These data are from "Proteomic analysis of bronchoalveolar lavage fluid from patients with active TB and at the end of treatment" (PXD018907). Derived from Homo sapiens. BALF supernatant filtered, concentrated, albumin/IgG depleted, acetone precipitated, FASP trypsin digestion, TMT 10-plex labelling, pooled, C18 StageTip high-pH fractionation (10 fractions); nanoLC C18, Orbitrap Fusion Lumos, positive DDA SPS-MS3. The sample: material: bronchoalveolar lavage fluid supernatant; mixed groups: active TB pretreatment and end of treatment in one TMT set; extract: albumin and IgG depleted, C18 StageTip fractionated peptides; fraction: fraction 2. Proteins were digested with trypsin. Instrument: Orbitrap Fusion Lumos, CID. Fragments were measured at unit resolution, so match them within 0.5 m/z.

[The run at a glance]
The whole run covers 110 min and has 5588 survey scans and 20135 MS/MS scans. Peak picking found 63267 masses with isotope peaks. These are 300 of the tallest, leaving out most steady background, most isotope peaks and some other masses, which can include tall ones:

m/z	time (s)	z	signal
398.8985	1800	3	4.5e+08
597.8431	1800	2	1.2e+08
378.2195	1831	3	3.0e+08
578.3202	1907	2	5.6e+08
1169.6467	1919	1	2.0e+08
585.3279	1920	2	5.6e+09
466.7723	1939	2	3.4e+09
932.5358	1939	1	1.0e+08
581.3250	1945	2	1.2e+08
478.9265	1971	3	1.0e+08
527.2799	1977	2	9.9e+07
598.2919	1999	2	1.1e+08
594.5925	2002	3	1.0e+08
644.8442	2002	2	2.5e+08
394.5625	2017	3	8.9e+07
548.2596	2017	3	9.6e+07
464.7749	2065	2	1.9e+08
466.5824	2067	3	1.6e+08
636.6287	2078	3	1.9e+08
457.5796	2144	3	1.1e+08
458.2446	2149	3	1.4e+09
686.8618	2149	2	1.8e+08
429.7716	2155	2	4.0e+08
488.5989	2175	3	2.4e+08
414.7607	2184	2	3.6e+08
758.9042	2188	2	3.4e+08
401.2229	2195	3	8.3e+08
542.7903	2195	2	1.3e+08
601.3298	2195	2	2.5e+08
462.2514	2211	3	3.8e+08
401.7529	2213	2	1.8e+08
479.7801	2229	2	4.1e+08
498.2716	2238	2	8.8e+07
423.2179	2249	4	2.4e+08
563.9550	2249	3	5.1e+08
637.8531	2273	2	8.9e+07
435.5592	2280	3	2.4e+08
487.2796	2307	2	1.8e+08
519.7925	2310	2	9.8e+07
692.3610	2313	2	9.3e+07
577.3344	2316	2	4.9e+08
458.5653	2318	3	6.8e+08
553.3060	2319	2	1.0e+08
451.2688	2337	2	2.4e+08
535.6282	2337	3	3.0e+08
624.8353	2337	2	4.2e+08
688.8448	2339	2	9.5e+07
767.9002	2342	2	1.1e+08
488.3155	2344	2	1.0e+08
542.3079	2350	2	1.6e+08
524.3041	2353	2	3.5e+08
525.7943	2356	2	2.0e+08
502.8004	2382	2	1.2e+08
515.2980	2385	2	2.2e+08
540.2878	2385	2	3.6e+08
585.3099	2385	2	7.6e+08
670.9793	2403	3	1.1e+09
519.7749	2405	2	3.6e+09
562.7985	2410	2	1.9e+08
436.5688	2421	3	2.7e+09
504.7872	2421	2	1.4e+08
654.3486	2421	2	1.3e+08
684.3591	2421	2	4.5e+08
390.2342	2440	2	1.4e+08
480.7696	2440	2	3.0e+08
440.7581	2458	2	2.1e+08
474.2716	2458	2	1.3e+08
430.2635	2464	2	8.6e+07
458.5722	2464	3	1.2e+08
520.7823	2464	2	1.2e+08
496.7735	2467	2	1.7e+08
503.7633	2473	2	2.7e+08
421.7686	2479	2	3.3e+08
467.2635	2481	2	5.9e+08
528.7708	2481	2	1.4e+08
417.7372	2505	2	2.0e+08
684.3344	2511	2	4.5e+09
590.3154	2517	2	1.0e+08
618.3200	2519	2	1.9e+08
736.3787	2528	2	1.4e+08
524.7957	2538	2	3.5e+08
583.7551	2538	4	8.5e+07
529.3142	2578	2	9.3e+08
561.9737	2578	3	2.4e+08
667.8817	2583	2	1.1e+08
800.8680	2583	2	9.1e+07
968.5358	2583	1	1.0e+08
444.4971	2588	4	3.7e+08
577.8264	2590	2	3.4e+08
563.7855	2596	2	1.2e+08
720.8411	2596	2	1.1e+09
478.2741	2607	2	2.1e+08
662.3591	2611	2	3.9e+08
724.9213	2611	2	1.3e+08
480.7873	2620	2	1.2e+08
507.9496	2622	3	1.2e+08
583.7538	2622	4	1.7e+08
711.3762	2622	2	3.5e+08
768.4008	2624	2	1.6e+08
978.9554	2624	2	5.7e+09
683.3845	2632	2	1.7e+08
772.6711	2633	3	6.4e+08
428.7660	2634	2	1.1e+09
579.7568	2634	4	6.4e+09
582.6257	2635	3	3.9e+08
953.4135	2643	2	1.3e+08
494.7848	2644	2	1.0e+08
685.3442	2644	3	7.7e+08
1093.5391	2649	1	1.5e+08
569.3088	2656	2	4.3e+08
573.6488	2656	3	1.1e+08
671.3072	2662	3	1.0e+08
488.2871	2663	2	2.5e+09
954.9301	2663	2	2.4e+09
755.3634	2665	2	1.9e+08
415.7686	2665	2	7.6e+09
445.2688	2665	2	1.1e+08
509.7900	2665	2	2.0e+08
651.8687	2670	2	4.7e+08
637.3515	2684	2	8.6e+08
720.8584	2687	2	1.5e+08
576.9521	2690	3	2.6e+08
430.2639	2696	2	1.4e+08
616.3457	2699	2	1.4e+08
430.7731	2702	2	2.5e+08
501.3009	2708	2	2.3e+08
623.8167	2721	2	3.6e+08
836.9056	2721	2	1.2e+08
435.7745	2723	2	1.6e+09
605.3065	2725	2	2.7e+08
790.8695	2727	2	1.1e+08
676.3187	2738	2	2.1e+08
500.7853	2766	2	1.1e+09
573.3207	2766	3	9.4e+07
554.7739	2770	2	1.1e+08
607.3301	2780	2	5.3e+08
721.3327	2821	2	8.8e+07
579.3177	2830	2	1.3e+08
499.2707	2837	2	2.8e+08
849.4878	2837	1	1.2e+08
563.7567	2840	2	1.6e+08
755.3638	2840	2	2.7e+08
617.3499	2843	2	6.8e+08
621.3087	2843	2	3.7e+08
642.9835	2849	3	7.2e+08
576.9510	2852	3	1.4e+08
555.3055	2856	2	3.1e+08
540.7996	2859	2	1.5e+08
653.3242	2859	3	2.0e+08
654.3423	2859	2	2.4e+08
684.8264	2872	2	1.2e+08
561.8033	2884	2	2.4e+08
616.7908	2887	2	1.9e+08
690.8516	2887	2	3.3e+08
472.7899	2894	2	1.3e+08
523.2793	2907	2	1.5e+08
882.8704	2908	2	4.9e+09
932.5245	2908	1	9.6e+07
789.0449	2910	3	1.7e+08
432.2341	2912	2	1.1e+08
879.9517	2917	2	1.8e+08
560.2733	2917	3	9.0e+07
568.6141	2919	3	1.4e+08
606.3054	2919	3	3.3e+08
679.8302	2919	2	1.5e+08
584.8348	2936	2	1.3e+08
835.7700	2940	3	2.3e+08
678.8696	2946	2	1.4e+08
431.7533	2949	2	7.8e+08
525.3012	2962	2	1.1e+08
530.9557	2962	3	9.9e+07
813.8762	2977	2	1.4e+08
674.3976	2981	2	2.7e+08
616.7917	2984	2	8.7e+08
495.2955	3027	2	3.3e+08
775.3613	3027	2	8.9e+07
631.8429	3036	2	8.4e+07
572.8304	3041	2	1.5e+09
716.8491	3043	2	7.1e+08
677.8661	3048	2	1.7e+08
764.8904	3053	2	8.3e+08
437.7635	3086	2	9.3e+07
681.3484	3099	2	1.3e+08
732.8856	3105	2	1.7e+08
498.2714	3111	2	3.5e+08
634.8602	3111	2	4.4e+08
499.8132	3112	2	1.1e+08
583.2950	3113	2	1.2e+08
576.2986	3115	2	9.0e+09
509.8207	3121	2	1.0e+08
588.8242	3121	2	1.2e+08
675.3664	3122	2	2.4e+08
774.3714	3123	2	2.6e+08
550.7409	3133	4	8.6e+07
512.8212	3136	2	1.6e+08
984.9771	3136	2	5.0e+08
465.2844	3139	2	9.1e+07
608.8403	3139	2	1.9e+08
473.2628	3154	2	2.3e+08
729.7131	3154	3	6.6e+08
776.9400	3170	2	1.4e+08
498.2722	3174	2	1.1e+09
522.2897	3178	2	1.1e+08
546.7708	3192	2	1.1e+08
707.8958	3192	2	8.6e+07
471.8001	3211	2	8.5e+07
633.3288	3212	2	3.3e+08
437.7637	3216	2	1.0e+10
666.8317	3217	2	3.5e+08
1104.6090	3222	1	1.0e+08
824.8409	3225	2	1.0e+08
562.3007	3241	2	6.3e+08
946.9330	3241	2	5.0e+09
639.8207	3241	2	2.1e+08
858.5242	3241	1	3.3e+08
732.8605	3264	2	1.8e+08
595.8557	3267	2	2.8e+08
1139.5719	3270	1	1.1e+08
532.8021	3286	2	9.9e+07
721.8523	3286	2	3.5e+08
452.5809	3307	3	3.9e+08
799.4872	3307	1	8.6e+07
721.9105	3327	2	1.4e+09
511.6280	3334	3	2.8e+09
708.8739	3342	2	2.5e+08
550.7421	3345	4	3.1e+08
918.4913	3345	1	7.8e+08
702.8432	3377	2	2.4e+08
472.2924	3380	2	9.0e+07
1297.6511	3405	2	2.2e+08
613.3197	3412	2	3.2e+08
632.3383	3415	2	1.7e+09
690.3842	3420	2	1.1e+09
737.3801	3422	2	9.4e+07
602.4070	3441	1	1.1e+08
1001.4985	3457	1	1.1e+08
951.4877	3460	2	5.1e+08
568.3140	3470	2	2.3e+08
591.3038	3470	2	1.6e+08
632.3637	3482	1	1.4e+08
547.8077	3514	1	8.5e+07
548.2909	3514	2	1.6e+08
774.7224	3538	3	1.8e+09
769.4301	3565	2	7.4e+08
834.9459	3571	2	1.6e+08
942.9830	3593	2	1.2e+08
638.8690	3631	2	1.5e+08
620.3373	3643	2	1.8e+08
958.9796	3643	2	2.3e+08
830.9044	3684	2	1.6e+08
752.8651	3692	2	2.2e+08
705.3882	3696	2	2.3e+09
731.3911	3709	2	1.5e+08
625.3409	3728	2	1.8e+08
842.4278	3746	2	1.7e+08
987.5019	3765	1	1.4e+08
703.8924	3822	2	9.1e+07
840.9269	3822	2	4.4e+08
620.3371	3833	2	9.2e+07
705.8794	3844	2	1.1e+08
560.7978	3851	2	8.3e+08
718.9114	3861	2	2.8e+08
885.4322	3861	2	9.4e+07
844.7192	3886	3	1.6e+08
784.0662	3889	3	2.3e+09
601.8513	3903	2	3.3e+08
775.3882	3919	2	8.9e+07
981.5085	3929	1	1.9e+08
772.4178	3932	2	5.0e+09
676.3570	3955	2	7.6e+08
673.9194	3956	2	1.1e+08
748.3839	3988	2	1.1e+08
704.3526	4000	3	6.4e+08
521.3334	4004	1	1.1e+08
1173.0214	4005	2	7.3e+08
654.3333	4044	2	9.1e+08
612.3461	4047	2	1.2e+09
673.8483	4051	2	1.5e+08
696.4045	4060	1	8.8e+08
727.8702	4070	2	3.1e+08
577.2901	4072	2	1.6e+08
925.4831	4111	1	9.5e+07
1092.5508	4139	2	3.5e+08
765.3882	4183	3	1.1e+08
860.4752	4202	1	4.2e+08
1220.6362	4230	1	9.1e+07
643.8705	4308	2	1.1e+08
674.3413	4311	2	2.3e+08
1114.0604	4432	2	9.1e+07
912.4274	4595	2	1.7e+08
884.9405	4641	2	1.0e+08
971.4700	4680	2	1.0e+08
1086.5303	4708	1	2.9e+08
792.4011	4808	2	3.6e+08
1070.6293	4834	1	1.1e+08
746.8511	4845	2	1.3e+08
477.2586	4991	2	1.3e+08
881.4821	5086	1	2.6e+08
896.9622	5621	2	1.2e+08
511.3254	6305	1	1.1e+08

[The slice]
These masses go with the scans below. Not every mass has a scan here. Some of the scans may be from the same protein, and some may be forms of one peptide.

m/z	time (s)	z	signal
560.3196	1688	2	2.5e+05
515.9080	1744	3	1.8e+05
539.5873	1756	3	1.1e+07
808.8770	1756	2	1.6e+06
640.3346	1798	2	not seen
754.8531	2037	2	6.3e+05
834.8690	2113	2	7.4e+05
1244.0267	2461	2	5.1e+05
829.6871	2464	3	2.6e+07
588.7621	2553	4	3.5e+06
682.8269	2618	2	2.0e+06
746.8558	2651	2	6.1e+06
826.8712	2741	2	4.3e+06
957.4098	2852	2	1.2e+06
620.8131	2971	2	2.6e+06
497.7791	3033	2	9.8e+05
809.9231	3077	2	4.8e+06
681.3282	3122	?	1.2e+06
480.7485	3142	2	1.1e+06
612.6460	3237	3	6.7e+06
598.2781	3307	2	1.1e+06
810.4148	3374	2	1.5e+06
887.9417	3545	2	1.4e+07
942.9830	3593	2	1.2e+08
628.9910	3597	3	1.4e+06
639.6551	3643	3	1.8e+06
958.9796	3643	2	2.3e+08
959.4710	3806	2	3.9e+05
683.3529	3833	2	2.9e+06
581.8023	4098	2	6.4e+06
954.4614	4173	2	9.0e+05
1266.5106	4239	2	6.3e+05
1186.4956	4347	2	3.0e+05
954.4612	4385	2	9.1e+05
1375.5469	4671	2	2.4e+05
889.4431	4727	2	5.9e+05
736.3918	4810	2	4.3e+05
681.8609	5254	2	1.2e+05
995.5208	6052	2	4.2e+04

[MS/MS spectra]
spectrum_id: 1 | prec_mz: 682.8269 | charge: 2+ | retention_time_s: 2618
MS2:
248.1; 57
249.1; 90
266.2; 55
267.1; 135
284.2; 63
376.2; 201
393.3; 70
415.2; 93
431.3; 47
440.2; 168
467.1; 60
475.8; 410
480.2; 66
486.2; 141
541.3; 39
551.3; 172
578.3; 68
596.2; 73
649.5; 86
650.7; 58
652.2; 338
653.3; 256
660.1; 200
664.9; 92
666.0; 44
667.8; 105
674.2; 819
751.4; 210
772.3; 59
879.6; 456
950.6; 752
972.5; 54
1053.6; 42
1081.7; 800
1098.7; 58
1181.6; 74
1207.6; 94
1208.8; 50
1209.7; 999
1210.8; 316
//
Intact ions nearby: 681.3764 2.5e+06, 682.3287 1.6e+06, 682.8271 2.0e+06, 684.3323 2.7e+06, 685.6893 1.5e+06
Best hit: [TMT6plex]-YSAEAQAMQH
Conf.: firm
Source protein: Mucin-5B (MUC5B, Q9HC84)
Peak annotations:
284.2	y2
415.2	y3
486.2	y4
972.5	y9
393.3	b1
480.2	b2
551.3	b3
751.4	b5
879.6	b6
950.6	b7
1081.7	b8
1209.7	b9
266.2	y2-H2O
267.1	y2-NH3
1053.6	a8
1181.6	a9
674.2	precursor-H2O(2+)
1210.8	b9 isotope

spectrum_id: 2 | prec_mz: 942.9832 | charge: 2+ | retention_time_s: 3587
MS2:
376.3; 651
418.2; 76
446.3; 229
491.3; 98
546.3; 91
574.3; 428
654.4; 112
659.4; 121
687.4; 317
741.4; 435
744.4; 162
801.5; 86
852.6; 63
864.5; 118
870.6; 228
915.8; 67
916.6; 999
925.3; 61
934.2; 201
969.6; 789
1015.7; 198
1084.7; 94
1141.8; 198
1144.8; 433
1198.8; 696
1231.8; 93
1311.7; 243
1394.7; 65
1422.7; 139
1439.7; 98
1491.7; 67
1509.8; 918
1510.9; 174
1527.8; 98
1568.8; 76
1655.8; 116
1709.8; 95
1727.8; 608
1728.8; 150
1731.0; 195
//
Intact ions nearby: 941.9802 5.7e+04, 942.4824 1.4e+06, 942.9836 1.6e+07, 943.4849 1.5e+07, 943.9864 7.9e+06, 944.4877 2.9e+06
Best hit: [TMT6plex]-SEQLGGDVESYDK[TMT6plex]
Conf.: firm
Source protein: Mucin-5B (MUC5B, Q9HC84)
Peak annotations:
376.3	y1
491.3	y2
654.4	y3
741.4	y4
870.6	y5
969.6	y6
1084.7	y7
1141.8	y8
1198.8	y9
1311.7	y10
1439.7	y11
1568.8	y12
446.3	b2
574.3	b3
687.4	b4
744.4	b5
801.5	b6
916.6	b7
1015.7	b8
1144.8	b9
1231.8	b10
1394.7	b11
1509.8	b12
852.6	y5-H2O
1422.7	y11-NH3
1491.7	b12-H2O
418.2	a2
546.3	a3
659.4	a4
934.2	precursor-H2O(2+)
1510.9	b12 isotope

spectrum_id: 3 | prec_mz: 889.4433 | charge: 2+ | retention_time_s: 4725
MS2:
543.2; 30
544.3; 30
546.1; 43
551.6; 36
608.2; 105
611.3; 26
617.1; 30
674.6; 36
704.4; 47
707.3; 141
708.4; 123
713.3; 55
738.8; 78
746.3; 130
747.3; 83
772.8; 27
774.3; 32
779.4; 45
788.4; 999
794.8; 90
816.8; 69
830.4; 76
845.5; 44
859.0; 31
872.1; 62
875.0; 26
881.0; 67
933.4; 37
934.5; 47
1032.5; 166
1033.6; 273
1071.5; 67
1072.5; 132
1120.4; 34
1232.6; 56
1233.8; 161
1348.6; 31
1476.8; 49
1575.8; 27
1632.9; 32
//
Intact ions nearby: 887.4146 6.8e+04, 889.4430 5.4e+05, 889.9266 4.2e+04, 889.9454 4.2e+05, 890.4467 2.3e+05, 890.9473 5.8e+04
Best hit: [TMT6plex]-AENYPEVSIDQVGQ
Conf.: good
Source protein: Mucin-5B (MUC5B, Q9HC84)
Peak annotations:
546.1	y5
746.3	y7
845.5	y8
1071.5	y10
1348.6	y12
544.3	b3
707.3	b4
933.4	b6
1032.5	b7
1232.6	b9

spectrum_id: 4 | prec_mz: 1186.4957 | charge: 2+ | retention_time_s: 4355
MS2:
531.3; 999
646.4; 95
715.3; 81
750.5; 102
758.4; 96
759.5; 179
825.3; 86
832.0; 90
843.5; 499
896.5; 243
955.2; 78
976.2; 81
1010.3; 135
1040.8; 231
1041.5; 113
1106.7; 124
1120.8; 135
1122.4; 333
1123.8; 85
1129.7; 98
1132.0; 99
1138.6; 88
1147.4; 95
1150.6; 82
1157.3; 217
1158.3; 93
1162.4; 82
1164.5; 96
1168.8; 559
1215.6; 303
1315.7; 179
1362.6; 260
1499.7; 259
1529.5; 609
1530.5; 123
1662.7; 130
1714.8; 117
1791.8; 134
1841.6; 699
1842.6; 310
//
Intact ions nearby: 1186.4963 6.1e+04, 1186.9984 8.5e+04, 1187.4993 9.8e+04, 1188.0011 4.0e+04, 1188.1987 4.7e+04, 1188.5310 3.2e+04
Best hit: [TMT6plex]-VSDPSQPC[Carbamidomethyl]DFHYEC[Carbamidomethyl]EC[Carbamidomethyl]I
Conf.: firm
Source protein: Mucin-5B (MUC5B, Q9HC84)
Peak annotations:
1010.3	y7
1157.3	y8
1529.5	y11
1841.6	y14
531.3	b3
715.3	b5
843.5	b6
1215.6	b9
1362.6	b10
1499.7	b11
750.5	b11(2+)
1662.7	b12
832.0	b12(2+)
1791.8	b13
896.5	b13(2+)
825.3	b6-H2O
1158.3	y8 isotope
1530.5	y11 isotope
1842.6	y14 isotope

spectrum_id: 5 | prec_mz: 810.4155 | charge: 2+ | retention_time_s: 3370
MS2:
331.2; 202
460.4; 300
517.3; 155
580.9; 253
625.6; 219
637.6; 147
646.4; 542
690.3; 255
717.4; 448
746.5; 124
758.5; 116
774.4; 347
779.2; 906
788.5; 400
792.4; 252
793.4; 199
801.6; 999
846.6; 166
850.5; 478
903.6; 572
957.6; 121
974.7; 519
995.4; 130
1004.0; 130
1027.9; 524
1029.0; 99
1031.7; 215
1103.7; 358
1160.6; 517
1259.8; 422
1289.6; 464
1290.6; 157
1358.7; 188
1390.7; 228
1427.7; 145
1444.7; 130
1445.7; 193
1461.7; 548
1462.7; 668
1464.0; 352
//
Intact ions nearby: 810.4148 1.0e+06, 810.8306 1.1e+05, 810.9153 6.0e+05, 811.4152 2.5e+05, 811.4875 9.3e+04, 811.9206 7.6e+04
Best hit: [TMT6plex]-TWEQQ[Deamidated]QEVVSR
Conf.: firm
Source protein: Drebrin-like protein (DBNL, Q9UJU6)
Peak annotations:
460.4	y4
717.4	y6
846.6	y7
974.7	y8
1103.7	y9
1289.6	y10
331.2	b1
517.3	b2
646.4	b3
774.4	b4
903.6	b5
1031.7	b6
1160.6	b7
1259.8	b8
1358.7	b9
1445.7	b10
957.6	y8-NH3
1427.7	b10-H2O
746.5	a4
801.6	precursor-H2O(2+)
1290.6	y10 isotope

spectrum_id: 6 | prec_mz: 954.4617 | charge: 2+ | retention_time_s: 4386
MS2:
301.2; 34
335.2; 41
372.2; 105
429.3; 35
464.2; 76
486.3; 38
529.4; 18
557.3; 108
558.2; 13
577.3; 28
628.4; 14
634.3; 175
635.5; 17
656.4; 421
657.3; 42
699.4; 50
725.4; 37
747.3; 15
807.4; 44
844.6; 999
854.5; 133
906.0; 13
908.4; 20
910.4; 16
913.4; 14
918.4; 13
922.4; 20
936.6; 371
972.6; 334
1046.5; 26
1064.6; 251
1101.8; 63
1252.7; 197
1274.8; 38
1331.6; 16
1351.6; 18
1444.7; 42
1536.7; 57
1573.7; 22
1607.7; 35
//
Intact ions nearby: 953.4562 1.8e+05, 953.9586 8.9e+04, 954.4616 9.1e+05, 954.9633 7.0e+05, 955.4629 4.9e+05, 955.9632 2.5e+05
Best hit: [TMT6plex]-AAGGAVC[Trioxidation]EQPLGLEC[Carbamidomethyl]R
Conf.: good
Source protein: Mucin-5B (MUC5B, Q9HC84)
Peak annotations:
335.2	y2
464.2	y3
577.3	y4
634.3	y5
747.3	y6
844.6	y7
972.6	y8
1252.7	y10
1351.6	y11
1536.7	y14
1607.7	y15
301.2	b1
372.2	b2
429.3	b3
486.3	b4
557.3	b5
656.4	b6
807.4	b7
936.6	b8
1064.6	b9
1331.6	b12
1444.7	b13
1573.7	b14
918.4	b8-H2O
1046.5	b9-H2O
529.4	a5
628.4	a6
908.4	a8
558.2	b5 isotope
657.3	b6 isotope

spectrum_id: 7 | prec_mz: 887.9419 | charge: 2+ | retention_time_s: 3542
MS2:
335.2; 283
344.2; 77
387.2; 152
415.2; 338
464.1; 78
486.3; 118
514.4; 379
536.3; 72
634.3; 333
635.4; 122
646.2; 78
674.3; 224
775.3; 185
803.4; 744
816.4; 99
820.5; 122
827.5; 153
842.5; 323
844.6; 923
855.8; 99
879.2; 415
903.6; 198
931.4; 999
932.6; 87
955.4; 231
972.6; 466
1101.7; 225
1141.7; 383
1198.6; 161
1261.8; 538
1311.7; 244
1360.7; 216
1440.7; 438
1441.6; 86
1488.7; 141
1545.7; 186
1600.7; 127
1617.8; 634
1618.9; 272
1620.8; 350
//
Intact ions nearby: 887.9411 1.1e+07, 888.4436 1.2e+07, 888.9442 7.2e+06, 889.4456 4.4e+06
Relative to scan 6, the neutral mass is about 133.04 Da lighter. Shared peaks include scan 6's y2, y3, y5, y7 and y8. Shifted by that mass: scan 6's b7 to 674.3 (b5 here), b8 to 803.4 (b6 here), b9 to 931.4 (b7 here), b12 to 1198.6 (b10 here), b13 to 1311.7 (b11 here).
Best hit: [TMT6plex]-GGAVC[Carbamidomethyl]EQPLGLEC[Carbamidomethyl]R
Conf.: firm
Source protein: Mucin-5B (MUC5B, Q9HC84)
Peak annotations:
335.2	y2
464.1	y3
634.3	y5
844.6	y7
972.6	y8
1101.7	y9
1261.8	y10
1360.7	y11
1488.7	y13
344.2	b2
415.2	b3
514.4	b4
674.3	b5
803.4	b6
931.4	b7
1141.7	b9
1198.6	b10
1311.7	b11
1440.7	b12
1600.7	b13
827.5	y7-NH3
387.2	a3
486.3	a4
646.2	a5
775.3	a6
879.2	precursor-H2O(2+)
635.4	y5 isotope
932.6	b7 isotope
1441.6	b12 isotope

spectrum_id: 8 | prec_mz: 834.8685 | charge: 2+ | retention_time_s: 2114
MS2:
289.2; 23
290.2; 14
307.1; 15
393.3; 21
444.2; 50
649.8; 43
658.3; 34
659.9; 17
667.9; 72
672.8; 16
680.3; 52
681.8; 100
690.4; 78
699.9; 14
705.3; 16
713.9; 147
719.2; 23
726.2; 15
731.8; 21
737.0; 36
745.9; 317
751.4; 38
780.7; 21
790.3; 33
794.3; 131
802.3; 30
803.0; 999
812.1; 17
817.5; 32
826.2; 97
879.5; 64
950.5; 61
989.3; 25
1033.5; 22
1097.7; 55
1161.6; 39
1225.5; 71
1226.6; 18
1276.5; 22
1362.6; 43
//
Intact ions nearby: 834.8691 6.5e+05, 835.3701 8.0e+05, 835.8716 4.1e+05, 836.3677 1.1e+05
Relative to scan 1, the neutral mass is about 304.08 Da heavier. Recurring here: that scan's b1, b5, b6 and b7. Moved by the same mass: that scan's y3 to 719.2 (y5 here), y4 to 790.3 (y6 here), y9 to 1276.5 (y11 here).
Best hit: [TMT6plex]-YSAEAQAM[Oxidation]QHQC[Carbamidomethyl]
Conf.: firm
Source protein: Mucin-5B (MUC5B, Q9HC84)
Peak annotations:
307.1	y2
444.2	y3
719.2	y5
790.3	y6
989.3	y8
1276.5	y11
393.3	b1
680.3	b4
751.4	b5
879.5	b6
950.5	b7
1097.7	b8
1225.5	b9
1362.6	b10
681.8	b10(2+)
745.9	b11(2+)
289.2	y2-H2O
826.2	precursor-H2O(2+)
1226.6	b9 isotope

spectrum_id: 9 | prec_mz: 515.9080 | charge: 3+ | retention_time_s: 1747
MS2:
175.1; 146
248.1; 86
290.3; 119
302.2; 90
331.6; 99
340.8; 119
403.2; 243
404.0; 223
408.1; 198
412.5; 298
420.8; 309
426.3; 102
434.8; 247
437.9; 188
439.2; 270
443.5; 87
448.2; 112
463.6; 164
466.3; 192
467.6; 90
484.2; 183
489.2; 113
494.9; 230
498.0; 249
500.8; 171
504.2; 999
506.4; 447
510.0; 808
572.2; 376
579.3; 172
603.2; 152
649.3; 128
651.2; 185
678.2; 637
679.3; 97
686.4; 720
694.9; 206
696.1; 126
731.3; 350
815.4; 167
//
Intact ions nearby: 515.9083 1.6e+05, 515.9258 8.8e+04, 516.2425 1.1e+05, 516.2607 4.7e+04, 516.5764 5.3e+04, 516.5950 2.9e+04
Best hit: [TMT6plex]-VC[Carbamidomethyl]NQHC[Carbamidomethyl]DIDR
Conf.: firm
Source protein: Mucin-5B (MUC5B, Q9HC84)
Peak annotations:
175.1	y1
290.3	y2
403.2	y3
678.2	y5
815.4	y6
408.1	y6(2+)
489.2	b2
603.2	b3
731.3	b4
434.8	b5(2+)
572.2	b7(2+)
686.4	b9(2+)
510.0	precursor-H2O(3+)
679.3	y5 isotope

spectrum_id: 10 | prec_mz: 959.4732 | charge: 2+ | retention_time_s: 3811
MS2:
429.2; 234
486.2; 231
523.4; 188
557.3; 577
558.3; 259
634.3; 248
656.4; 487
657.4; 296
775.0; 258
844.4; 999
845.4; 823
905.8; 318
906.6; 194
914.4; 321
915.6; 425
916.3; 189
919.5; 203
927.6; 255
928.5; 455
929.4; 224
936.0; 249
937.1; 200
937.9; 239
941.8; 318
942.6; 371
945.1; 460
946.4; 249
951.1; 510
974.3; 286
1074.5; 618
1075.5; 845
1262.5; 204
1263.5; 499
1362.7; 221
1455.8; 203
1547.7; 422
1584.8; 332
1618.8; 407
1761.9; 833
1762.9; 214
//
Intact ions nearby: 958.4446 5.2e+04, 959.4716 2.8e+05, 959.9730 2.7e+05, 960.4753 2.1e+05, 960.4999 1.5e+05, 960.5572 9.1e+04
Against scan 6, this peptide measures about 10.02 Da heavier. Recurring here: scan 6's b3, b4, b5, b6, y5 and y7. Shifted by that mass: that scan's b9 to 1074.5, y10 to 1262.5.
Best hit: [TMT6plex]-AAGGAVC[Carbamidomethyl]EQ[Deamidated]PLGLEC[Carbamidomethyl]R
Conf.: fair
Source protein: Mucin-5B (MUC5B, Q9HC84), if the peptide is right
Peak annotations:
634.3	y5
844.4	y7
1262.5	y10
429.2	b3
486.2	b4
557.3	b5
656.4	b6
1074.5	b9
558.3	b5 isotope

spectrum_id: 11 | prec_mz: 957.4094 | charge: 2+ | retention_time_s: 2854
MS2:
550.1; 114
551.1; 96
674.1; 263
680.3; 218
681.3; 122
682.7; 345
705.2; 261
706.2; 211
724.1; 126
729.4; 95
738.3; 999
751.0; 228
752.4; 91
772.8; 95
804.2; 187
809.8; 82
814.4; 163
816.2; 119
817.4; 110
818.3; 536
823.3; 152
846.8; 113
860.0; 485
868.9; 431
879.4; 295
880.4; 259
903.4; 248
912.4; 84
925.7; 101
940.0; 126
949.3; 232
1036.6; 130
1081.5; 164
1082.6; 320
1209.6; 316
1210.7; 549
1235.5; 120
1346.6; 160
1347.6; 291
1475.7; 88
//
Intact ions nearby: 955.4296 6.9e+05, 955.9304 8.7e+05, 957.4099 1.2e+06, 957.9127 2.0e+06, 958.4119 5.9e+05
Compared with scan 1, this peptide measures about 549.16 Da heavier. Recurring here: scan 1's b6, b8 and b9.
Best hit: [TMT6plex]-YSAEAQAMQHQC[Carbamidomethyl]TC[Carbamidomethyl]
Conf.: firm
Source protein: Mucin-5B (MUC5B, Q9HC84)
Peak annotations:
705.2	y5
682.7	y11(2+)
680.3	b4
879.4	b6
1081.5	b8
1209.6	b9
1346.6	b10
738.3	b11(2+)
818.3	b12(2+)
868.9	b13(2+)
550.1	y4-H2O
816.2	y6-NH3
752.4	y13-H2O(2+)
681.3	b4 isotope

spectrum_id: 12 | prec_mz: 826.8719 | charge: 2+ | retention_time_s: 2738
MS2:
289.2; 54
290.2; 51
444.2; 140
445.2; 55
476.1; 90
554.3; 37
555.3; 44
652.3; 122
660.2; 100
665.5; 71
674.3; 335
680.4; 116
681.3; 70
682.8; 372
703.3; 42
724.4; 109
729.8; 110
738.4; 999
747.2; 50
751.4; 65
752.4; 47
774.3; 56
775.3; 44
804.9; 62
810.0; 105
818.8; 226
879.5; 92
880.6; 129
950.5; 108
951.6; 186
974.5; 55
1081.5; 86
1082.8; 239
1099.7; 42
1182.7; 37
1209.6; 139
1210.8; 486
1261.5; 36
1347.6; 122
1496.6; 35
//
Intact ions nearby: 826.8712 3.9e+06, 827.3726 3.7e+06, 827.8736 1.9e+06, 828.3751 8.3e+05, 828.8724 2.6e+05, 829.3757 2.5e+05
Relative to scan 8, this peptide measures about 15.99 Da lighter. Shared peaks include scan 8's b4, b5, b6, b7 and y3. Moved by the same mass, divided by the ion's charge: scan 8's b8 to 1081.5, b9 to 1209.6, b10(2+) to 674.3, y5 to 703.3, y6 to 774.3.
Best hit: [TMT6plex]-YSAEAQAMQHQC[Carbamidomethyl]
Conf.: firm
Source protein: Mucin-5B (MUC5B, Q9HC84)
Peak annotations:
444.2	y3
703.3	y5
774.3	y6
680.4	b4
751.4	b5
879.5	b6
950.5	b7
1081.5	b8
1209.6	b9
674.3	b10(2+)
289.2	y2-H2O
554.3	y4-H2O
555.3	y4-NH3
652.3	a4
818.8	precursor-NH3(2+)
445.2	y3 isotope

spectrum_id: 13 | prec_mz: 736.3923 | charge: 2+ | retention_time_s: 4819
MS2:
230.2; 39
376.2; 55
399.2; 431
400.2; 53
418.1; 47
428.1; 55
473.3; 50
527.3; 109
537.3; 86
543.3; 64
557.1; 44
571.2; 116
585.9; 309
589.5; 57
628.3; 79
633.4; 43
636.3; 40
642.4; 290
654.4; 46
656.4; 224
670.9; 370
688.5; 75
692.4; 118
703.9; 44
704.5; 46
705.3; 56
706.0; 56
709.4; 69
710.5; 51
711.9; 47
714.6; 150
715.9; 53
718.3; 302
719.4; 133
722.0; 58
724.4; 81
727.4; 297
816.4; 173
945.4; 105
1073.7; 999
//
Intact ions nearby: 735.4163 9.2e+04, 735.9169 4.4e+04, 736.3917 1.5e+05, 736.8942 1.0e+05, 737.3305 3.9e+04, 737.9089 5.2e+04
Best hit: [TMT6plex]-AAGGAVC[Carbamidomethyl]EQPLGL
Conf.: good
Source protein: Mucin-5B (MUC5B, Q9HC84)
Peak annotations:
399.2	y4
527.3	y5
945.4	b8
628.3	a6
656.4	y6 or b6
816.4	y7 or b7
727.4	precursor-H2O(2+)
400.2	y4 isotope

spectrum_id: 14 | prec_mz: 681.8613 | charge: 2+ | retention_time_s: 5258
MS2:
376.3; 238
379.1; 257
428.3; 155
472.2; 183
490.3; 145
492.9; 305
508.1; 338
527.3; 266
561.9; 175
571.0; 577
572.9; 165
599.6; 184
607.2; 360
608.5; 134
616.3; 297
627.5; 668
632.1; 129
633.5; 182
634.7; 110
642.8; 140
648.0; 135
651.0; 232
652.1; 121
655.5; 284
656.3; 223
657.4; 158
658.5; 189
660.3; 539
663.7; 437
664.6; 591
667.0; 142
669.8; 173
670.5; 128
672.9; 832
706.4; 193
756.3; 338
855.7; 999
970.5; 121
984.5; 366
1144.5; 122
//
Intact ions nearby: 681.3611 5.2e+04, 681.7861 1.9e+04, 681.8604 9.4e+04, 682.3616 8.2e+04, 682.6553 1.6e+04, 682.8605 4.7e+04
Best hit: [TMT6plex]-ELGQVVEC[Carbamidomethyl]SL
Conf.: firm
Source protein: Mucin-5B (MUC5B, Q9HC84)
Peak annotations:
379.1	y3
508.1	y4
607.2	y5
706.4	y6
472.2	b2
756.3	b5
984.5	b7
1144.5	b8
672.9	precursor-H2O(2+)

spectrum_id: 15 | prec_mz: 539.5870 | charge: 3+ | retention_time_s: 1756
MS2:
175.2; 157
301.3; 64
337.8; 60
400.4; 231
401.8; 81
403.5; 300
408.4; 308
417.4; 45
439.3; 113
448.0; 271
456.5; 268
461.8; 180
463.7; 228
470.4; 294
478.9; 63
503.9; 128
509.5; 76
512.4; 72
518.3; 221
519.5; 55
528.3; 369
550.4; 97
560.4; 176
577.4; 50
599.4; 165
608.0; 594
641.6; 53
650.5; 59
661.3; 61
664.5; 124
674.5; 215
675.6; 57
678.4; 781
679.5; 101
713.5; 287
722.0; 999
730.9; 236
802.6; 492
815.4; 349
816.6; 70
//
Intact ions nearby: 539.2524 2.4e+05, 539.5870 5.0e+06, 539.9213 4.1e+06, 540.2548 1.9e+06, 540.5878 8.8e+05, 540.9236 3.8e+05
Against scan 9, this peptide measures about 71.04 Da heavier. The peaks in common include scan 9's y1, y3, y5, y6 and y6(2+). Moved by the same mass, divided by the ion's charge: that scan's b2 to 560.4 (b3 here), b3 to 674.5 (b4 here), b4 to 802.6 (b5 here), b5(2+) to 470.4 (b6(2+) here), b7(2+) to 608.0 (b8(2+) here).
Best hit: [TMT6plex]-AVC[Carbamidomethyl]NQHC[Carbamidomethyl]DIDR
Conf.: firm
Source protein: Mucin-5B (MUC5B, Q9HC84)
Peak annotations:
175.2	y1
403.5	y3
518.3	y4
678.4	y5
815.4	y6
408.4	y6(2+)
301.3	b1
400.4	b2
560.4	b3
674.5	b4
337.8	b4(2+)
802.6	b5
401.8	b5(2+)
470.4	b6(2+)
550.4	b7(2+)
608.0	b8(2+)
664.5	b9(2+)
722.0	b10(2+)
661.3	y5-NH3
519.5	y4 isotope
675.6	b4 isotope
679.5	y5 isotope
816.6	y6 isotope

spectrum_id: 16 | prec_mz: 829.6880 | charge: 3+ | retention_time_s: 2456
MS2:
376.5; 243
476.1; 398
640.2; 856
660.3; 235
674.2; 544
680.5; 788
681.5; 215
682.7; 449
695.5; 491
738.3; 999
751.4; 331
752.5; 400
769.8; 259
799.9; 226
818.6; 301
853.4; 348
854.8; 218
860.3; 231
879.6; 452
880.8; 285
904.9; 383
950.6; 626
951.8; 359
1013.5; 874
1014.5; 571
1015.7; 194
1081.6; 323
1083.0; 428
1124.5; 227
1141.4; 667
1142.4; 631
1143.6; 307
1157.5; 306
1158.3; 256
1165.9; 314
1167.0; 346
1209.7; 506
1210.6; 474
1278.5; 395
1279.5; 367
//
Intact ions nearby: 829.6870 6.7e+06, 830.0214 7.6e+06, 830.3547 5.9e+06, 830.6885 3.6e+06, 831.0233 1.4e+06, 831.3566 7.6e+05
Against scan 11, this peptide measures about 573.24 Da heavier. Shared peaks include scan 11's b4, b6, b8, b9 and b11(2+). Moved by the same mass: that scan's y5 to 1278.5 (y9 here).
Best hit: [TMT6plex]-YSAEAQAMQHQC[Carbamidomethyl]TC[Carbamidomethyl]C[Carbamidomethyl]QER
Conf.: firm
Source protein: Mucin-5B (MUC5B, Q9HC84)
Peak annotations:
752.5	y5
853.4	y6
1013.5	y7
1141.4	y8
1278.5	y9
640.2	y9(2+)
769.8	y11(2+)
680.5	b4
751.4	b5
879.6	b6
950.6	b7
1081.6	b8
1209.7	b9
674.2	b10(2+)
738.3	b11(2+)
1157.5	b17(2+)
1124.5	y8-NH3
376.5	b5(2+) or y5(2+)
681.5	b4 isotope
1014.5	y7 isotope
1210.6	b9 isotope
1279.5	y9 isotope

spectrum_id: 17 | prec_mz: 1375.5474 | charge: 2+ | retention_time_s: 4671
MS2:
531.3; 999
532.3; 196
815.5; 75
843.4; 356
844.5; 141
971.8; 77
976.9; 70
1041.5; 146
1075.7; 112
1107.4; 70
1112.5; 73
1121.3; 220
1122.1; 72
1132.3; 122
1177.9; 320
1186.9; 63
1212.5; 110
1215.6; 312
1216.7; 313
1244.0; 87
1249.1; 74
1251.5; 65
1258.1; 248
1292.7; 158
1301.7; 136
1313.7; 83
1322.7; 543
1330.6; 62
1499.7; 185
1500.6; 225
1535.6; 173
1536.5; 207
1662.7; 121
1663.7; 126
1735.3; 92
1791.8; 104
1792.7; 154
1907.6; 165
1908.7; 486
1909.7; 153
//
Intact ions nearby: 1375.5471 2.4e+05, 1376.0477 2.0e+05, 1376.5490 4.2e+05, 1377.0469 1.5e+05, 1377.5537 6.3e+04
Against scan 4, the neutral mass is about 378.10 Da heavier. Recurring here: that scan's b3, b6, b9, b11, b12 and b13. Shifted by that mass: scan 4's y8 to 1535.6 (y11 here), y11 to 1907.6 (y14 here).
Best hit: [TMT6plex]-VSDPSQPC[Carbamidomethyl]DFHYEC[Carbamidomethyl]EC[Carbamidomethyl]IC[Carbamidomethyl]SM
Conf.: good
Source protein: Mucin-5B (MUC5B, Q9HC84)
Peak annotations:
1251.5	y9
1535.6	y11
1907.6	y14
531.3	b3
843.4	b6
1215.6	b9
1499.7	b11
1662.7	b12
1791.8	b13
1121.3	b16(2+)
1177.9	b17(2+)
815.5	a6
532.3	b3 isotope
844.5	b6 isotope
1536.5	y11 isotope
1663.7	b12 isotope

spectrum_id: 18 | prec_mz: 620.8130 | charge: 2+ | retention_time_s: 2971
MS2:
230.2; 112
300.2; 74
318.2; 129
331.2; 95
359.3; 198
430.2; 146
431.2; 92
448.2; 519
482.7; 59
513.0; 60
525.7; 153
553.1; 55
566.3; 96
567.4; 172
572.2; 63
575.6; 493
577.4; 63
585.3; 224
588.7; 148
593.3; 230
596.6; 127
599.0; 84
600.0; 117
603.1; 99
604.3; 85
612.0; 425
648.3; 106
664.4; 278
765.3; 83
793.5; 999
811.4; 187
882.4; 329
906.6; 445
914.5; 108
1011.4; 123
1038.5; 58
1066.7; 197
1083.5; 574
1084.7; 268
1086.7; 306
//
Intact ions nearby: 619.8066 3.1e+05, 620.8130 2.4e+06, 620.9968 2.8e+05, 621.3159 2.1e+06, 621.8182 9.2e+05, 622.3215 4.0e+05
Best hit: [TMT6plex]-EAYAELC[Carbamidomethyl]R
Conf.: firm
Source protein: Mucin-5B (MUC5B, Q9HC84)
Peak annotations:
448.2	y3
577.4	y4
648.3	y5
811.4	y6
882.4	y7
359.3	b1
430.2	b2
593.3	b3
664.4	b4
793.5	b5
906.6	b6
1066.7	b7
318.2	y2-NH3
331.2	a1
1038.5	a7
612.0	precursor-H2O(2+)

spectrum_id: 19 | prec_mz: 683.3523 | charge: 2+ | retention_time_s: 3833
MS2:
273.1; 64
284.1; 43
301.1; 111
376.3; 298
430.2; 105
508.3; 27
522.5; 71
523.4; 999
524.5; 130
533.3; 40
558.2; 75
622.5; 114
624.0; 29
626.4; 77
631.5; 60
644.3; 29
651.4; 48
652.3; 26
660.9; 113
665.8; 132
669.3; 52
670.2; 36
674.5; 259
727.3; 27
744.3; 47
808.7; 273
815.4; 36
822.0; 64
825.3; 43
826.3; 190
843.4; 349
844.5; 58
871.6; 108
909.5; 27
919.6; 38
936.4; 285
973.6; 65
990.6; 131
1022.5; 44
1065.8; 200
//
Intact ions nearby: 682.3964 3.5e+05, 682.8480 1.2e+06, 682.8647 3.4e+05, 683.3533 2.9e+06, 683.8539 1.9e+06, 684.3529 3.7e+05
Best hit: NWEQEGVFK[TMT6plex]
Conf.: firm
Source protein: Mucin-5B (MUC5B, Q9HC84)
Peak annotations:
376.3	y1
523.4	y2
622.5	y3
936.4	y6
1065.8	y7
533.3	y7(2+)
626.4	y8(2+)
301.1	b2
430.2	b3
558.2	b4
744.3	b6
843.4	b7
990.6	b8
919.6	y6-NH3
284.1	b2-NH3
669.3	b5-H2O
727.3	b6-NH3
825.3	b7-H2O
826.3	b7-NH3
273.1	a2
815.4	a7
674.5	precursor-H2O(2+)
524.5	y2 isotope
844.5	b7 isotope

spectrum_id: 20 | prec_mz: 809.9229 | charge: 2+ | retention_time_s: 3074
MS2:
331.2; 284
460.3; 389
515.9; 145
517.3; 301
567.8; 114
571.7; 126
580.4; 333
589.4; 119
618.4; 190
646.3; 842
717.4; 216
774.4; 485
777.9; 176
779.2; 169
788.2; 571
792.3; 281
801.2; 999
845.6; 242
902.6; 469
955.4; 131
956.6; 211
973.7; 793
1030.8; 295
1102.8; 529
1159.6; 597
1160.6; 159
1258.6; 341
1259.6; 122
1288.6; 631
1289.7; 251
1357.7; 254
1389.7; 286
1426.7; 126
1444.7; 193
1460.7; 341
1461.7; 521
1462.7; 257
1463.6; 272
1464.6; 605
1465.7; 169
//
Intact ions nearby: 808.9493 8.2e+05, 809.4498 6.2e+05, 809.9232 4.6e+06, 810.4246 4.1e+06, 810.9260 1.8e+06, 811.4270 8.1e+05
Against scan 5, the neutral mass is about 0.99 Da lighter. The peaks in common include scan 5's b1, b2, b3, b4, y4 and y6.
Best hit: [TMT6plex]-TWEQQQEVVSR
Conf.: firm
Source protein: Drebrin-like protein (DBNL, Q9UJU6)
Peak annotations:
460.3	y4
589.4	y5
717.4	y6
845.6	y7
973.7	y8
1102.8	y9
1288.6	y10
331.2	b1
517.3	b2
646.3	b3
774.4	b4
902.6	b5
1030.8	b6
1159.6	b7
1258.6	b8
1357.7	b9
1444.7	b10
955.4	y8-H2O
956.6	y8-NH3
1426.7	b10-H2O
618.4	a3
801.2	precursor-H2O(2+)
1160.6	b7 isotope
1259.6	b8 isotope
1289.7	y10 isotope

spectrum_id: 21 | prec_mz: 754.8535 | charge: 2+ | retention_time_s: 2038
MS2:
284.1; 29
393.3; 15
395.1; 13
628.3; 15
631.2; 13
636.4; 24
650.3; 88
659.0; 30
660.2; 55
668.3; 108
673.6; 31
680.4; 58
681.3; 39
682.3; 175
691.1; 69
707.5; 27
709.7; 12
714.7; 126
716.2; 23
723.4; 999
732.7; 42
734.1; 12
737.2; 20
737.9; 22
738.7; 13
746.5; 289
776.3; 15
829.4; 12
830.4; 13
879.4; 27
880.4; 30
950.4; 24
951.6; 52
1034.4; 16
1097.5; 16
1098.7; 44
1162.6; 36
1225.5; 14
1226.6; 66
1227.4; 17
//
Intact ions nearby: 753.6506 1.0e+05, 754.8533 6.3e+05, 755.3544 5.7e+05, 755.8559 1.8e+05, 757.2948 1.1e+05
Compared with scan 8, this peptide measures about 160.03 Da lighter. Recurring here: scan 8's b4, b6, b7, b8, b9 and b10(2+). Moved by the same mass: that scan's y3 to 284.1 (y2 here).
Best hit: [TMT6plex]-YSAEAQAM[Oxidation]QHQ
Conf.: firm
Source protein: Mucin-5B (MUC5B, Q9HC84)
Peak annotations:
284.1	y2
680.4	b4
879.4	b6
950.4	b7
1097.5	b8
1225.5	b9
682.3	b10(2+)
723.4	a5

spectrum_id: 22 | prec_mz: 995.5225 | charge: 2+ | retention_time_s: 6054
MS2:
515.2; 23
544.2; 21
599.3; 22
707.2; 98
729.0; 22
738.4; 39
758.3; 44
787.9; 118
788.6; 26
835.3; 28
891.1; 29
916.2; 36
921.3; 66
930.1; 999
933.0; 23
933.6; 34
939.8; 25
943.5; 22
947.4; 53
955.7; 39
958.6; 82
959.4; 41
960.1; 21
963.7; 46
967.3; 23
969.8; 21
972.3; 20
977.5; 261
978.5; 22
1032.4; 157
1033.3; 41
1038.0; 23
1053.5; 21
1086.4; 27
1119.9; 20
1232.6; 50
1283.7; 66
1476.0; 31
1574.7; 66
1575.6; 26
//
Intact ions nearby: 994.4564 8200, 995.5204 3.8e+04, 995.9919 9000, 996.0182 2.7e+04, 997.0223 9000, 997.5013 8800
Relative to scan 3, this peptide measures about 212.16 Da heavier. The peaks in common include scan 3's b3, b4, b7 and b9. Moved by the same mass: that scan's y5 to 758.3 (y7 here), y7 to 958.6 (y9 here), y10 to 1283.7 (y12 here).
Best hit: [TMT6plex]-AENYPEVSIDQVGQVL
Conf.: firm
Source protein: Mucin-5B (MUC5B, Q9HC84)
Peak annotations:
515.2	y5
758.3	y7
958.6	y9
1283.7	y12
544.2	b3
707.2	b4
1032.4	b7
1232.6	b9
1574.7	b12
916.2	b6-NH3
959.4	y9 isotope
1033.3	b7 isotope
1575.6	b12 isotope

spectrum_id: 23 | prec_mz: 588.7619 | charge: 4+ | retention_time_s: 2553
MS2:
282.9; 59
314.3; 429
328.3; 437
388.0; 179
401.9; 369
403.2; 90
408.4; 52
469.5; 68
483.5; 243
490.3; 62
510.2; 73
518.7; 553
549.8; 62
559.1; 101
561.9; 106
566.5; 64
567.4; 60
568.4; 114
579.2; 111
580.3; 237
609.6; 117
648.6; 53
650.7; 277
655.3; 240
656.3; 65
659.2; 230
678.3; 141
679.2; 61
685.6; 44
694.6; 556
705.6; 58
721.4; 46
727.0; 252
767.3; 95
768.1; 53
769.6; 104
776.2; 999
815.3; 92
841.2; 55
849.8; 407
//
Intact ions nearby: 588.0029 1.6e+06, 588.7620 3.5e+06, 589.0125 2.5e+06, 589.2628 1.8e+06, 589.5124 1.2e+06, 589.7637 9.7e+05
Against scan 15, this peptide measures about 735.28 Da heavier. Recurring here: that scan's y3, y5 and y6. Shifted by that mass, divided by the ion's charge: that scan's b4(2+) to 705.6 (b10(2+) here), b5(2+) to 769.6 (b11(2+) here), y6(2+) to 776.2 (y12(2+) here).
Best hit: [TMT6plex]-AGC[Carbamidomethyl]HFYAVC[Carbamidomethyl]NQHC[Carbamidomethyl]DIDR
Conf.: firm
Source protein: Mucin-5B (MUC5B, Q9HC84)
Peak annotations:
403.2	y3
678.3	y5
815.3	y6
609.6	y9(2+)
659.2	y10(2+)
694.6	y11(2+)
776.2	y12(2+)
849.8	y13(2+)
655.3	b4
328.3	b4(2+)
401.9	b5(2+)
483.5	b6(2+)
518.7	b7(2+)
568.4	b8(2+)
648.6	b9(2+)
705.6	b10(2+)
769.6	b11(2+)
727.0	b16(3+)
490.3	a3
559.1	b12(3+) or b8-H2O(2+)
656.3	b4 isotope
679.2	y5 isotope

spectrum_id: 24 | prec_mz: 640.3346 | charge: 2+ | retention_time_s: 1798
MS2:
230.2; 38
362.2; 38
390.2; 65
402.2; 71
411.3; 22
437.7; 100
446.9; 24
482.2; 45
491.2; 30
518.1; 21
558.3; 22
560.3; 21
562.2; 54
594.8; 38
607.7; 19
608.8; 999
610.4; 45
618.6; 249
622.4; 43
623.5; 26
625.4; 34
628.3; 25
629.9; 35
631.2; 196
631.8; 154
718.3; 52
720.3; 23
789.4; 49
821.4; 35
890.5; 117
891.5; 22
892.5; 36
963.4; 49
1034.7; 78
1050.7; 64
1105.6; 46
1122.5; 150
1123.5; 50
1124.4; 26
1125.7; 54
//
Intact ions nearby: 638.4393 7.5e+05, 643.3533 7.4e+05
Best hit: [TMT6plex]-C[Carbamidomethyl]TASATAAAAR
Conf.: firm
Source protein: Mucin-5B (MUC5B, Q9HC84)
Peak annotations:
230.2	y5(2+)
560.3	y6
718.3	y8
789.4	y9
890.5	y10
390.2	b1
491.2	b2
562.2	b3
720.3	b5
821.4	b6
892.5	b7
963.4	b8
1105.6	b10
362.2	a1
891.5	y10 isotope

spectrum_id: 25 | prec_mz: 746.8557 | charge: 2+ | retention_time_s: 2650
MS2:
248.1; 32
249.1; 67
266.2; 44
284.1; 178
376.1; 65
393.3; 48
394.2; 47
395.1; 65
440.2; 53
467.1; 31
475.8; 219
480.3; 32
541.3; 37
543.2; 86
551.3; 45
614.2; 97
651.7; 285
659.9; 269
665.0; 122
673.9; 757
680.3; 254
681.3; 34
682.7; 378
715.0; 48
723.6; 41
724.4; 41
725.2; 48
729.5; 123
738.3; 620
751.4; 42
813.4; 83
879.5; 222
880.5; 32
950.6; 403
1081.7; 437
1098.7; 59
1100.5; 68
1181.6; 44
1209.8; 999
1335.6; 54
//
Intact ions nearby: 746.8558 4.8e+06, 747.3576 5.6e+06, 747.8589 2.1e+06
Compared with scan 21, this peptide measures about 16.00 Da lighter. The peaks in common include that scan's b4, b6, b7 and y2. Moved by the same mass, divided by the ion's charge: scan 21's b10(2+) to 673.9.
Best hit: [TMT6plex]-YSAEAQAMQHQ
Conf.: firm
Source protein: Mucin-5B (MUC5B, Q9HC84)
Peak annotations:
284.1	y2
543.2	y4
614.2	y5
813.4	y7
1100.5	y10
393.3	b1
480.3	b2
551.3	b3
680.3	b4
751.4	b5
879.5	b6
950.6	b7
673.9	b10(2+)
266.2	y2-H2O
395.1	y3-NH3
725.2	y6-NH3
665.0	b10-H2O(2+)
1181.6	a9
738.3	precursor-H2O(2+)
681.3	b4 isotope
880.5	b6 isotope

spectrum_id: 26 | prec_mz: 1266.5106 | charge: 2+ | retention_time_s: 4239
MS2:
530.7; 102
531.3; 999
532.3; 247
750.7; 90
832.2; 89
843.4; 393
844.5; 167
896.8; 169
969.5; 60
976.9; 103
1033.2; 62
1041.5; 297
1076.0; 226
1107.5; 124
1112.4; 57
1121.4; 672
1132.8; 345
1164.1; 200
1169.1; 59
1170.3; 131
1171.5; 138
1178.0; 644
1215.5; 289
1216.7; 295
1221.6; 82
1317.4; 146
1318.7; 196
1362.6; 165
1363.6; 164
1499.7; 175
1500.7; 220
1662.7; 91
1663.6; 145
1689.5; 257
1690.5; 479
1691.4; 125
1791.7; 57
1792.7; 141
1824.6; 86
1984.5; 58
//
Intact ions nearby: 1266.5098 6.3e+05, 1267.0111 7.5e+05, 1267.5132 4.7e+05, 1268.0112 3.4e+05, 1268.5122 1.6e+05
Compared with scan 4, the neutral mass is about 160.03 Da heavier. Recurring here: that scan's b3, b6, b9, b10, b11, b12 and b13. Moved by the same mass: scan 4's y7 to 1170.3 (y8 here), y8 to 1317.4 (y9 here), y11 to 1689.5 (y12 here).
Best hit: [TMT6plex]-VSDPSQPC[Carbamidomethyl]DFHYEC[Carbamidomethyl]EC[Carbamidomethyl]IC[Carbamidomethyl]
Conf.: good
Source protein: Mucin-5B (MUC5B, Q9HC84)
Peak annotations:
1033.2	y7
1170.3	y8
1317.4	y9
1689.5	y12
531.3	b3
843.4	b6
1215.5	b9
1362.6	b10
1499.7	b11
1662.7	b12
1791.7	b13
1121.4	b16(2+)
532.3	b3 isotope
844.5	b6 isotope
1363.6	b10 isotope

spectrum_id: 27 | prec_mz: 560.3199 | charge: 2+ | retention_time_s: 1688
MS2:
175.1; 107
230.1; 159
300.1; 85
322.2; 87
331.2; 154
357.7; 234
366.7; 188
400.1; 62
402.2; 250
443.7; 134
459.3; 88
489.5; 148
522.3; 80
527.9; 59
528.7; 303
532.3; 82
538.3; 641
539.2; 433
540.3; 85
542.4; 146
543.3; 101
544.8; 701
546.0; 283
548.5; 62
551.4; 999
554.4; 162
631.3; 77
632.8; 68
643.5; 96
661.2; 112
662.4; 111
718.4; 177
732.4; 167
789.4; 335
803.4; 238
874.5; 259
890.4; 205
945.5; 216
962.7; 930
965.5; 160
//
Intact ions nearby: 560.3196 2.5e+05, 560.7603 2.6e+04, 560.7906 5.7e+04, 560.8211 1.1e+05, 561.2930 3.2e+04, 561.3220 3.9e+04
Against scan 24, this peptide measures about 160.03 Da lighter. Recurring here: that scan's y5(2+), y8 and y9. Moved by the same mass: that scan's b2 to 331.2 (b1 here), b3 to 402.2 (b2 here), b6 to 661.2 (b5 here), b7 to 732.4 (b6 here), b8 to 803.4 (b7 here).
Best hit: [TMT6plex]-TASATAAAAR
Conf.: firm
Source protein: Mucin-5B (MUC5B, Q9HC84)
Peak annotations:
175.1	y1
459.3	y5
230.1	y5(2+)
631.3	y7
718.4	y8
789.4	y9
331.2	b1
402.2	b2
661.2	b5
732.4	b6
803.4	b7
874.5	b8
945.5	b9
300.1	y3-NH3
532.3	a4
542.4	b4-H2O or y6-H2O
551.4	precursor-H2O(2+)

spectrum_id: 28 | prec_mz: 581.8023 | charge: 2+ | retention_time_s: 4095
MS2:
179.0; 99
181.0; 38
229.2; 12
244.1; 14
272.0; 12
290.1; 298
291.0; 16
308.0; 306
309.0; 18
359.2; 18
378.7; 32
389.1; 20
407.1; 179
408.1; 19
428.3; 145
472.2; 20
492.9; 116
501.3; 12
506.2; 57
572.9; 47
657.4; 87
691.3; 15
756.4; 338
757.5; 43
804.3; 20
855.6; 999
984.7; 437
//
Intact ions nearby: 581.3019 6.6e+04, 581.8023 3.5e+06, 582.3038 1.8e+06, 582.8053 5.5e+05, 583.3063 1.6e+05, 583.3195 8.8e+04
Against scan 14, the neutral mass is about 200.12 Da lighter. Shared peaks include scan 14's b2, b5 and b7. Moved by the same mass: scan 14's y3 to 179.0 (y1 here), y4 to 308.0 (y2 here), y5 to 407.1 (y3 here), y6 to 506.2 (y4 here).
Best hit: [TMT6plex]-ELGQVVEC[Carbamidomethyl]
Conf.: firm
Source protein: Mucin-5B (MUC5B, Q9HC84)
Peak annotations:
179.0	y1
308.0	y2
407.1	y3
506.2	y4
472.2	b2
657.4	b4
756.4	b5
855.6	b6
984.7	b7
290.1	y2-H2O
389.1	y3-H2O
572.9	precursor-H2O(2+)
408.1	y3 isotope
757.5	b5 isotope

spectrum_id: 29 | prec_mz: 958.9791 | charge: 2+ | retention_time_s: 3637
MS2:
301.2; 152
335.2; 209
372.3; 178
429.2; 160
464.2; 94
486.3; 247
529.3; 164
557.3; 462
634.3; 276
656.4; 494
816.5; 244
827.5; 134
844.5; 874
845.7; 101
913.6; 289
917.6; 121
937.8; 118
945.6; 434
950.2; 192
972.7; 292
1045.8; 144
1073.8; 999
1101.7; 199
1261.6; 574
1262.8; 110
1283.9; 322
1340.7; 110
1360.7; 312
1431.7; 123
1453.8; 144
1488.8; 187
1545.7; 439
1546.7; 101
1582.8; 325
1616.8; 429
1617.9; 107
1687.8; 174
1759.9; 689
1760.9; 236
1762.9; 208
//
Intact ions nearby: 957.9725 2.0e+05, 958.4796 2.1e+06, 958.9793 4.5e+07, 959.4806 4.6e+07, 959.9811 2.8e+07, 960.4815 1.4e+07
Against scan 6, the neutral mass is about 9.03 Da heavier. The peaks in common include that scan's b4, b5, b6, y2, y3, y5, y7 and y8. Moved by the same mass: scan 6's b7 to 816.5, b8 to 945.6, b12 to 1340.7, b13 to 1453.8, b14 to 1582.8.
Best hit: [TMT6plex]-AAGGAVC[Carbamidomethyl]EQPLGLEC[Carbamidomethyl]R
Conf.: firm
Source protein: Mucin-5B (MUC5B, Q9HC84)
Peak annotations:
335.2	y2
464.2	y3
634.3	y5
844.5	y7
972.7	y8
1101.7	y9
1261.6	y10
1360.7	y11
1431.7	y12
1488.8	y13
1545.7	y14
1616.8	y15
301.2	b1
372.3	b2
429.2	b3
486.3	b4
557.3	b5
656.4	b6
816.5	b7
945.6	b8
1283.9	b11
1340.7	b12
1453.8	b13
1582.8	b14
827.5	y7-NH3
529.3	a5
950.2	precursor-H2O(2+)
1262.8	y10 isotope
1546.7	y14 isotope
1617.9	y15 isotope

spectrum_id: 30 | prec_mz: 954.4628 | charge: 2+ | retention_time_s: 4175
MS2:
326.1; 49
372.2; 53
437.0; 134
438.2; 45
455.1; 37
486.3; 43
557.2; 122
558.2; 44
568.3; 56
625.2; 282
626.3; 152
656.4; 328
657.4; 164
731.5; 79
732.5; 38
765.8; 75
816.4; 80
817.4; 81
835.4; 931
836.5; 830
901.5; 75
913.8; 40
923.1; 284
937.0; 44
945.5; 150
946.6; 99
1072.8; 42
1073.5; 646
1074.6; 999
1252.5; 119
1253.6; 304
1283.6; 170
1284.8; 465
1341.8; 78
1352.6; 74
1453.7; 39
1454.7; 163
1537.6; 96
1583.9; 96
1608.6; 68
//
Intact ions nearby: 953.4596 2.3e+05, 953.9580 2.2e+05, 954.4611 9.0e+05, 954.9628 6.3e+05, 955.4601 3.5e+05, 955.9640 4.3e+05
Same precursor as scan 6, but 4 min earlier. A modification may sit on another residue here, which would move the fragments between the two sites. Recurring here: scan 6's b2, b4, b5, b6 and y10.
Best hit: [TMT6plex]-AAGGAVC[Carbamidomethyl]EQPLGLEC[Trioxidation]R
Conf.: good
Source protein: Mucin-5B (MUC5B, Q9HC84)
Peak annotations:
326.1	y2
455.1	y3
568.3	y4
625.2	y5
835.4	y7
1252.5	y10
372.2	b2
486.3	b4
557.2	b5
656.4	b6
816.4	b7
1073.5	b9
1283.6	b11
1453.7	b13
437.0	y3-H2O
817.4	y7-H2O
731.5	y13-H2O(2+)
558.2	b5 isotope
626.3	y5 isotope
657.4	b6 isotope

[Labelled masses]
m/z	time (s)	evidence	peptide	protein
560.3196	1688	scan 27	[TMT6plex]-TASATAAAAR	MUC5B
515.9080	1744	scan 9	[TMT6plex]-VC[Carbamidomethyl]NQHC[Carbamidomethyl]DIDR	MUC5B
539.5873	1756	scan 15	[TMT6plex]-AVC[Carbamidomethyl]NQHC[Carbamidomethyl]DIDR	MUC5B
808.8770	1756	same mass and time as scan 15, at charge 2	[TMT6plex]-AVC[Carbamidomethyl]NQHC[Carbamidomethyl]DIDR	MUC5B
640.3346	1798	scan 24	[TMT6plex]-C[Carbamidomethyl]TASATAAAAR	MUC5B
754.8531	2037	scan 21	[TMT6plex]-YSAEAQAM[Oxidation]QHQ	MUC5B
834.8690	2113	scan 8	[TMT6plex]-YSAEAQAM[Oxidation]QHQC[Carbamidomethyl]	MUC5B
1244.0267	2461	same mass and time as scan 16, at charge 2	[TMT6plex]-YSAEAQAMQHQC[Carbamidomethyl]TC[Carbamidomethyl]C[Carbamidomethyl]QER	MUC5B
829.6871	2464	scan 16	[TMT6plex]-YSAEAQAMQHQC[Carbamidomethyl]TC[Carbamidomethyl]C[Carbamidomethyl]QER	MUC5B
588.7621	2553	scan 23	[TMT6plex]-AGC[Carbamidomethyl]HFYAVC[Carbamidomethyl]NQHC[Carbamidomethyl]DIDR	MUC5B
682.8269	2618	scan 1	[TMT6plex]-YSAEAQAMQH	MUC5B
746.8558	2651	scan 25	[TMT6plex]-YSAEAQAMQHQ	MUC5B
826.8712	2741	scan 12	[TMT6plex]-YSAEAQAMQHQC[Carbamidomethyl]	MUC5B
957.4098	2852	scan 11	[TMT6plex]-YSAEAQAMQHQC[Carbamidomethyl]TC[Carbamidomethyl]	MUC5B
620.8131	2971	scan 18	[TMT6plex]-EAYAELC[Carbamidomethyl]R	MUC5B
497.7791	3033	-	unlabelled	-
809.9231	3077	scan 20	[TMT6plex]-TWEQQQEVVSR	DBNL
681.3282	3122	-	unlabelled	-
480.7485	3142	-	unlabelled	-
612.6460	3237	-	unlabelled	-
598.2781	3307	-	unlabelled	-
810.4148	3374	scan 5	[TMT6plex]-TWEQQ[Deamidated]QEVVSR	DBNL
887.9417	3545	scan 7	[TMT6plex]-GGAVC[Carbamidomethyl]EQPLGLEC[Carbamidomethyl]R	MUC5B
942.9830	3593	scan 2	[TMT6plex]-SEQLGGDVESYDK[TMT6plex]	MUC5B
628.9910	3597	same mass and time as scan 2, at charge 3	[TMT6plex]-SEQLGGDVESYDK[TMT6plex]	MUC5B
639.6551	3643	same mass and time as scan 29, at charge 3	[TMT6plex]-AAGGAVC[Carbamidomethyl]EQPLGLEC[Carbamidomethyl]R	MUC5B
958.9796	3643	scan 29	[TMT6plex]-AAGGAVC[Carbamidomethyl]EQPLGLEC[Carbamidomethyl]R	MUC5B
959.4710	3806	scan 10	[TMT6plex]-AAGGAVC[Carbamidomethyl]EQ[Deamidated]PLGLEC[Carbamidomethyl]R (uncertain)	MUC5B, if the peptide is right
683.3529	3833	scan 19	NWEQEGVFK[TMT6plex]	MUC5B
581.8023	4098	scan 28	[TMT6plex]-ELGQVVEC[Carbamidomethyl]	MUC5B
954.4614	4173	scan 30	[TMT6plex]-AAGGAVC[Carbamidomethyl]EQPLGLEC[Trioxidation]R	MUC5B
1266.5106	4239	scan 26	[TMT6plex]-VSDPSQPC[Carbamidomethyl]DFHYEC[Carbamidomethyl]EC[Carbamidomethyl]IC[Carbamidomethyl]	MUC5B
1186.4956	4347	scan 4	[TMT6plex]-VSDPSQPC[Carbamidomethyl]DFHYEC[Carbamidomethyl]EC[Carbamidomethyl]I	MUC5B
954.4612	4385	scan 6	[TMT6plex]-AAGGAVC[Trioxidation]EQPLGLEC[Carbamidomethyl]R	MUC5B
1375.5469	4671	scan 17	[TMT6plex]-VSDPSQPC[Carbamidomethyl]DFHYEC[Carbamidomethyl]EC[Carbamidomethyl]IC[Carbamidomethyl]SM	MUC5B
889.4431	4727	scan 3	[TMT6plex]-AENYPEVSIDQVGQ	MUC5B
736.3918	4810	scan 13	[TMT6plex]-AAGGAVC[Carbamidomethyl]EQPLGL	MUC5B
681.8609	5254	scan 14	[TMT6plex]-ELGQVVEC[Carbamidomethyl]SL	MUC5B
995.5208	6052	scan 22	[TMT6plex]-AENYPEVSIDQVGQVL	MUC5B

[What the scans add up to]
- Scans 1, 2, 3, 4, 6, 7, 8, 9, 11, 12, 13, 14, 15, 16, 17, 18, 19, 21, 22, 23, 24, 25, 26, 27, 28, 29 and 30: 23 peptides of Mucin-5B (MUC5B, Q9HC84). These scans cover residues 1520-1532, 1578-1586, 1832-1847, 2346-2361, 2372-2381, 4965-4981, 5058-5077, 5121-5131, 5332-5339 and 5691-5708 of its 5762 residues. Scan 10 may belong here too.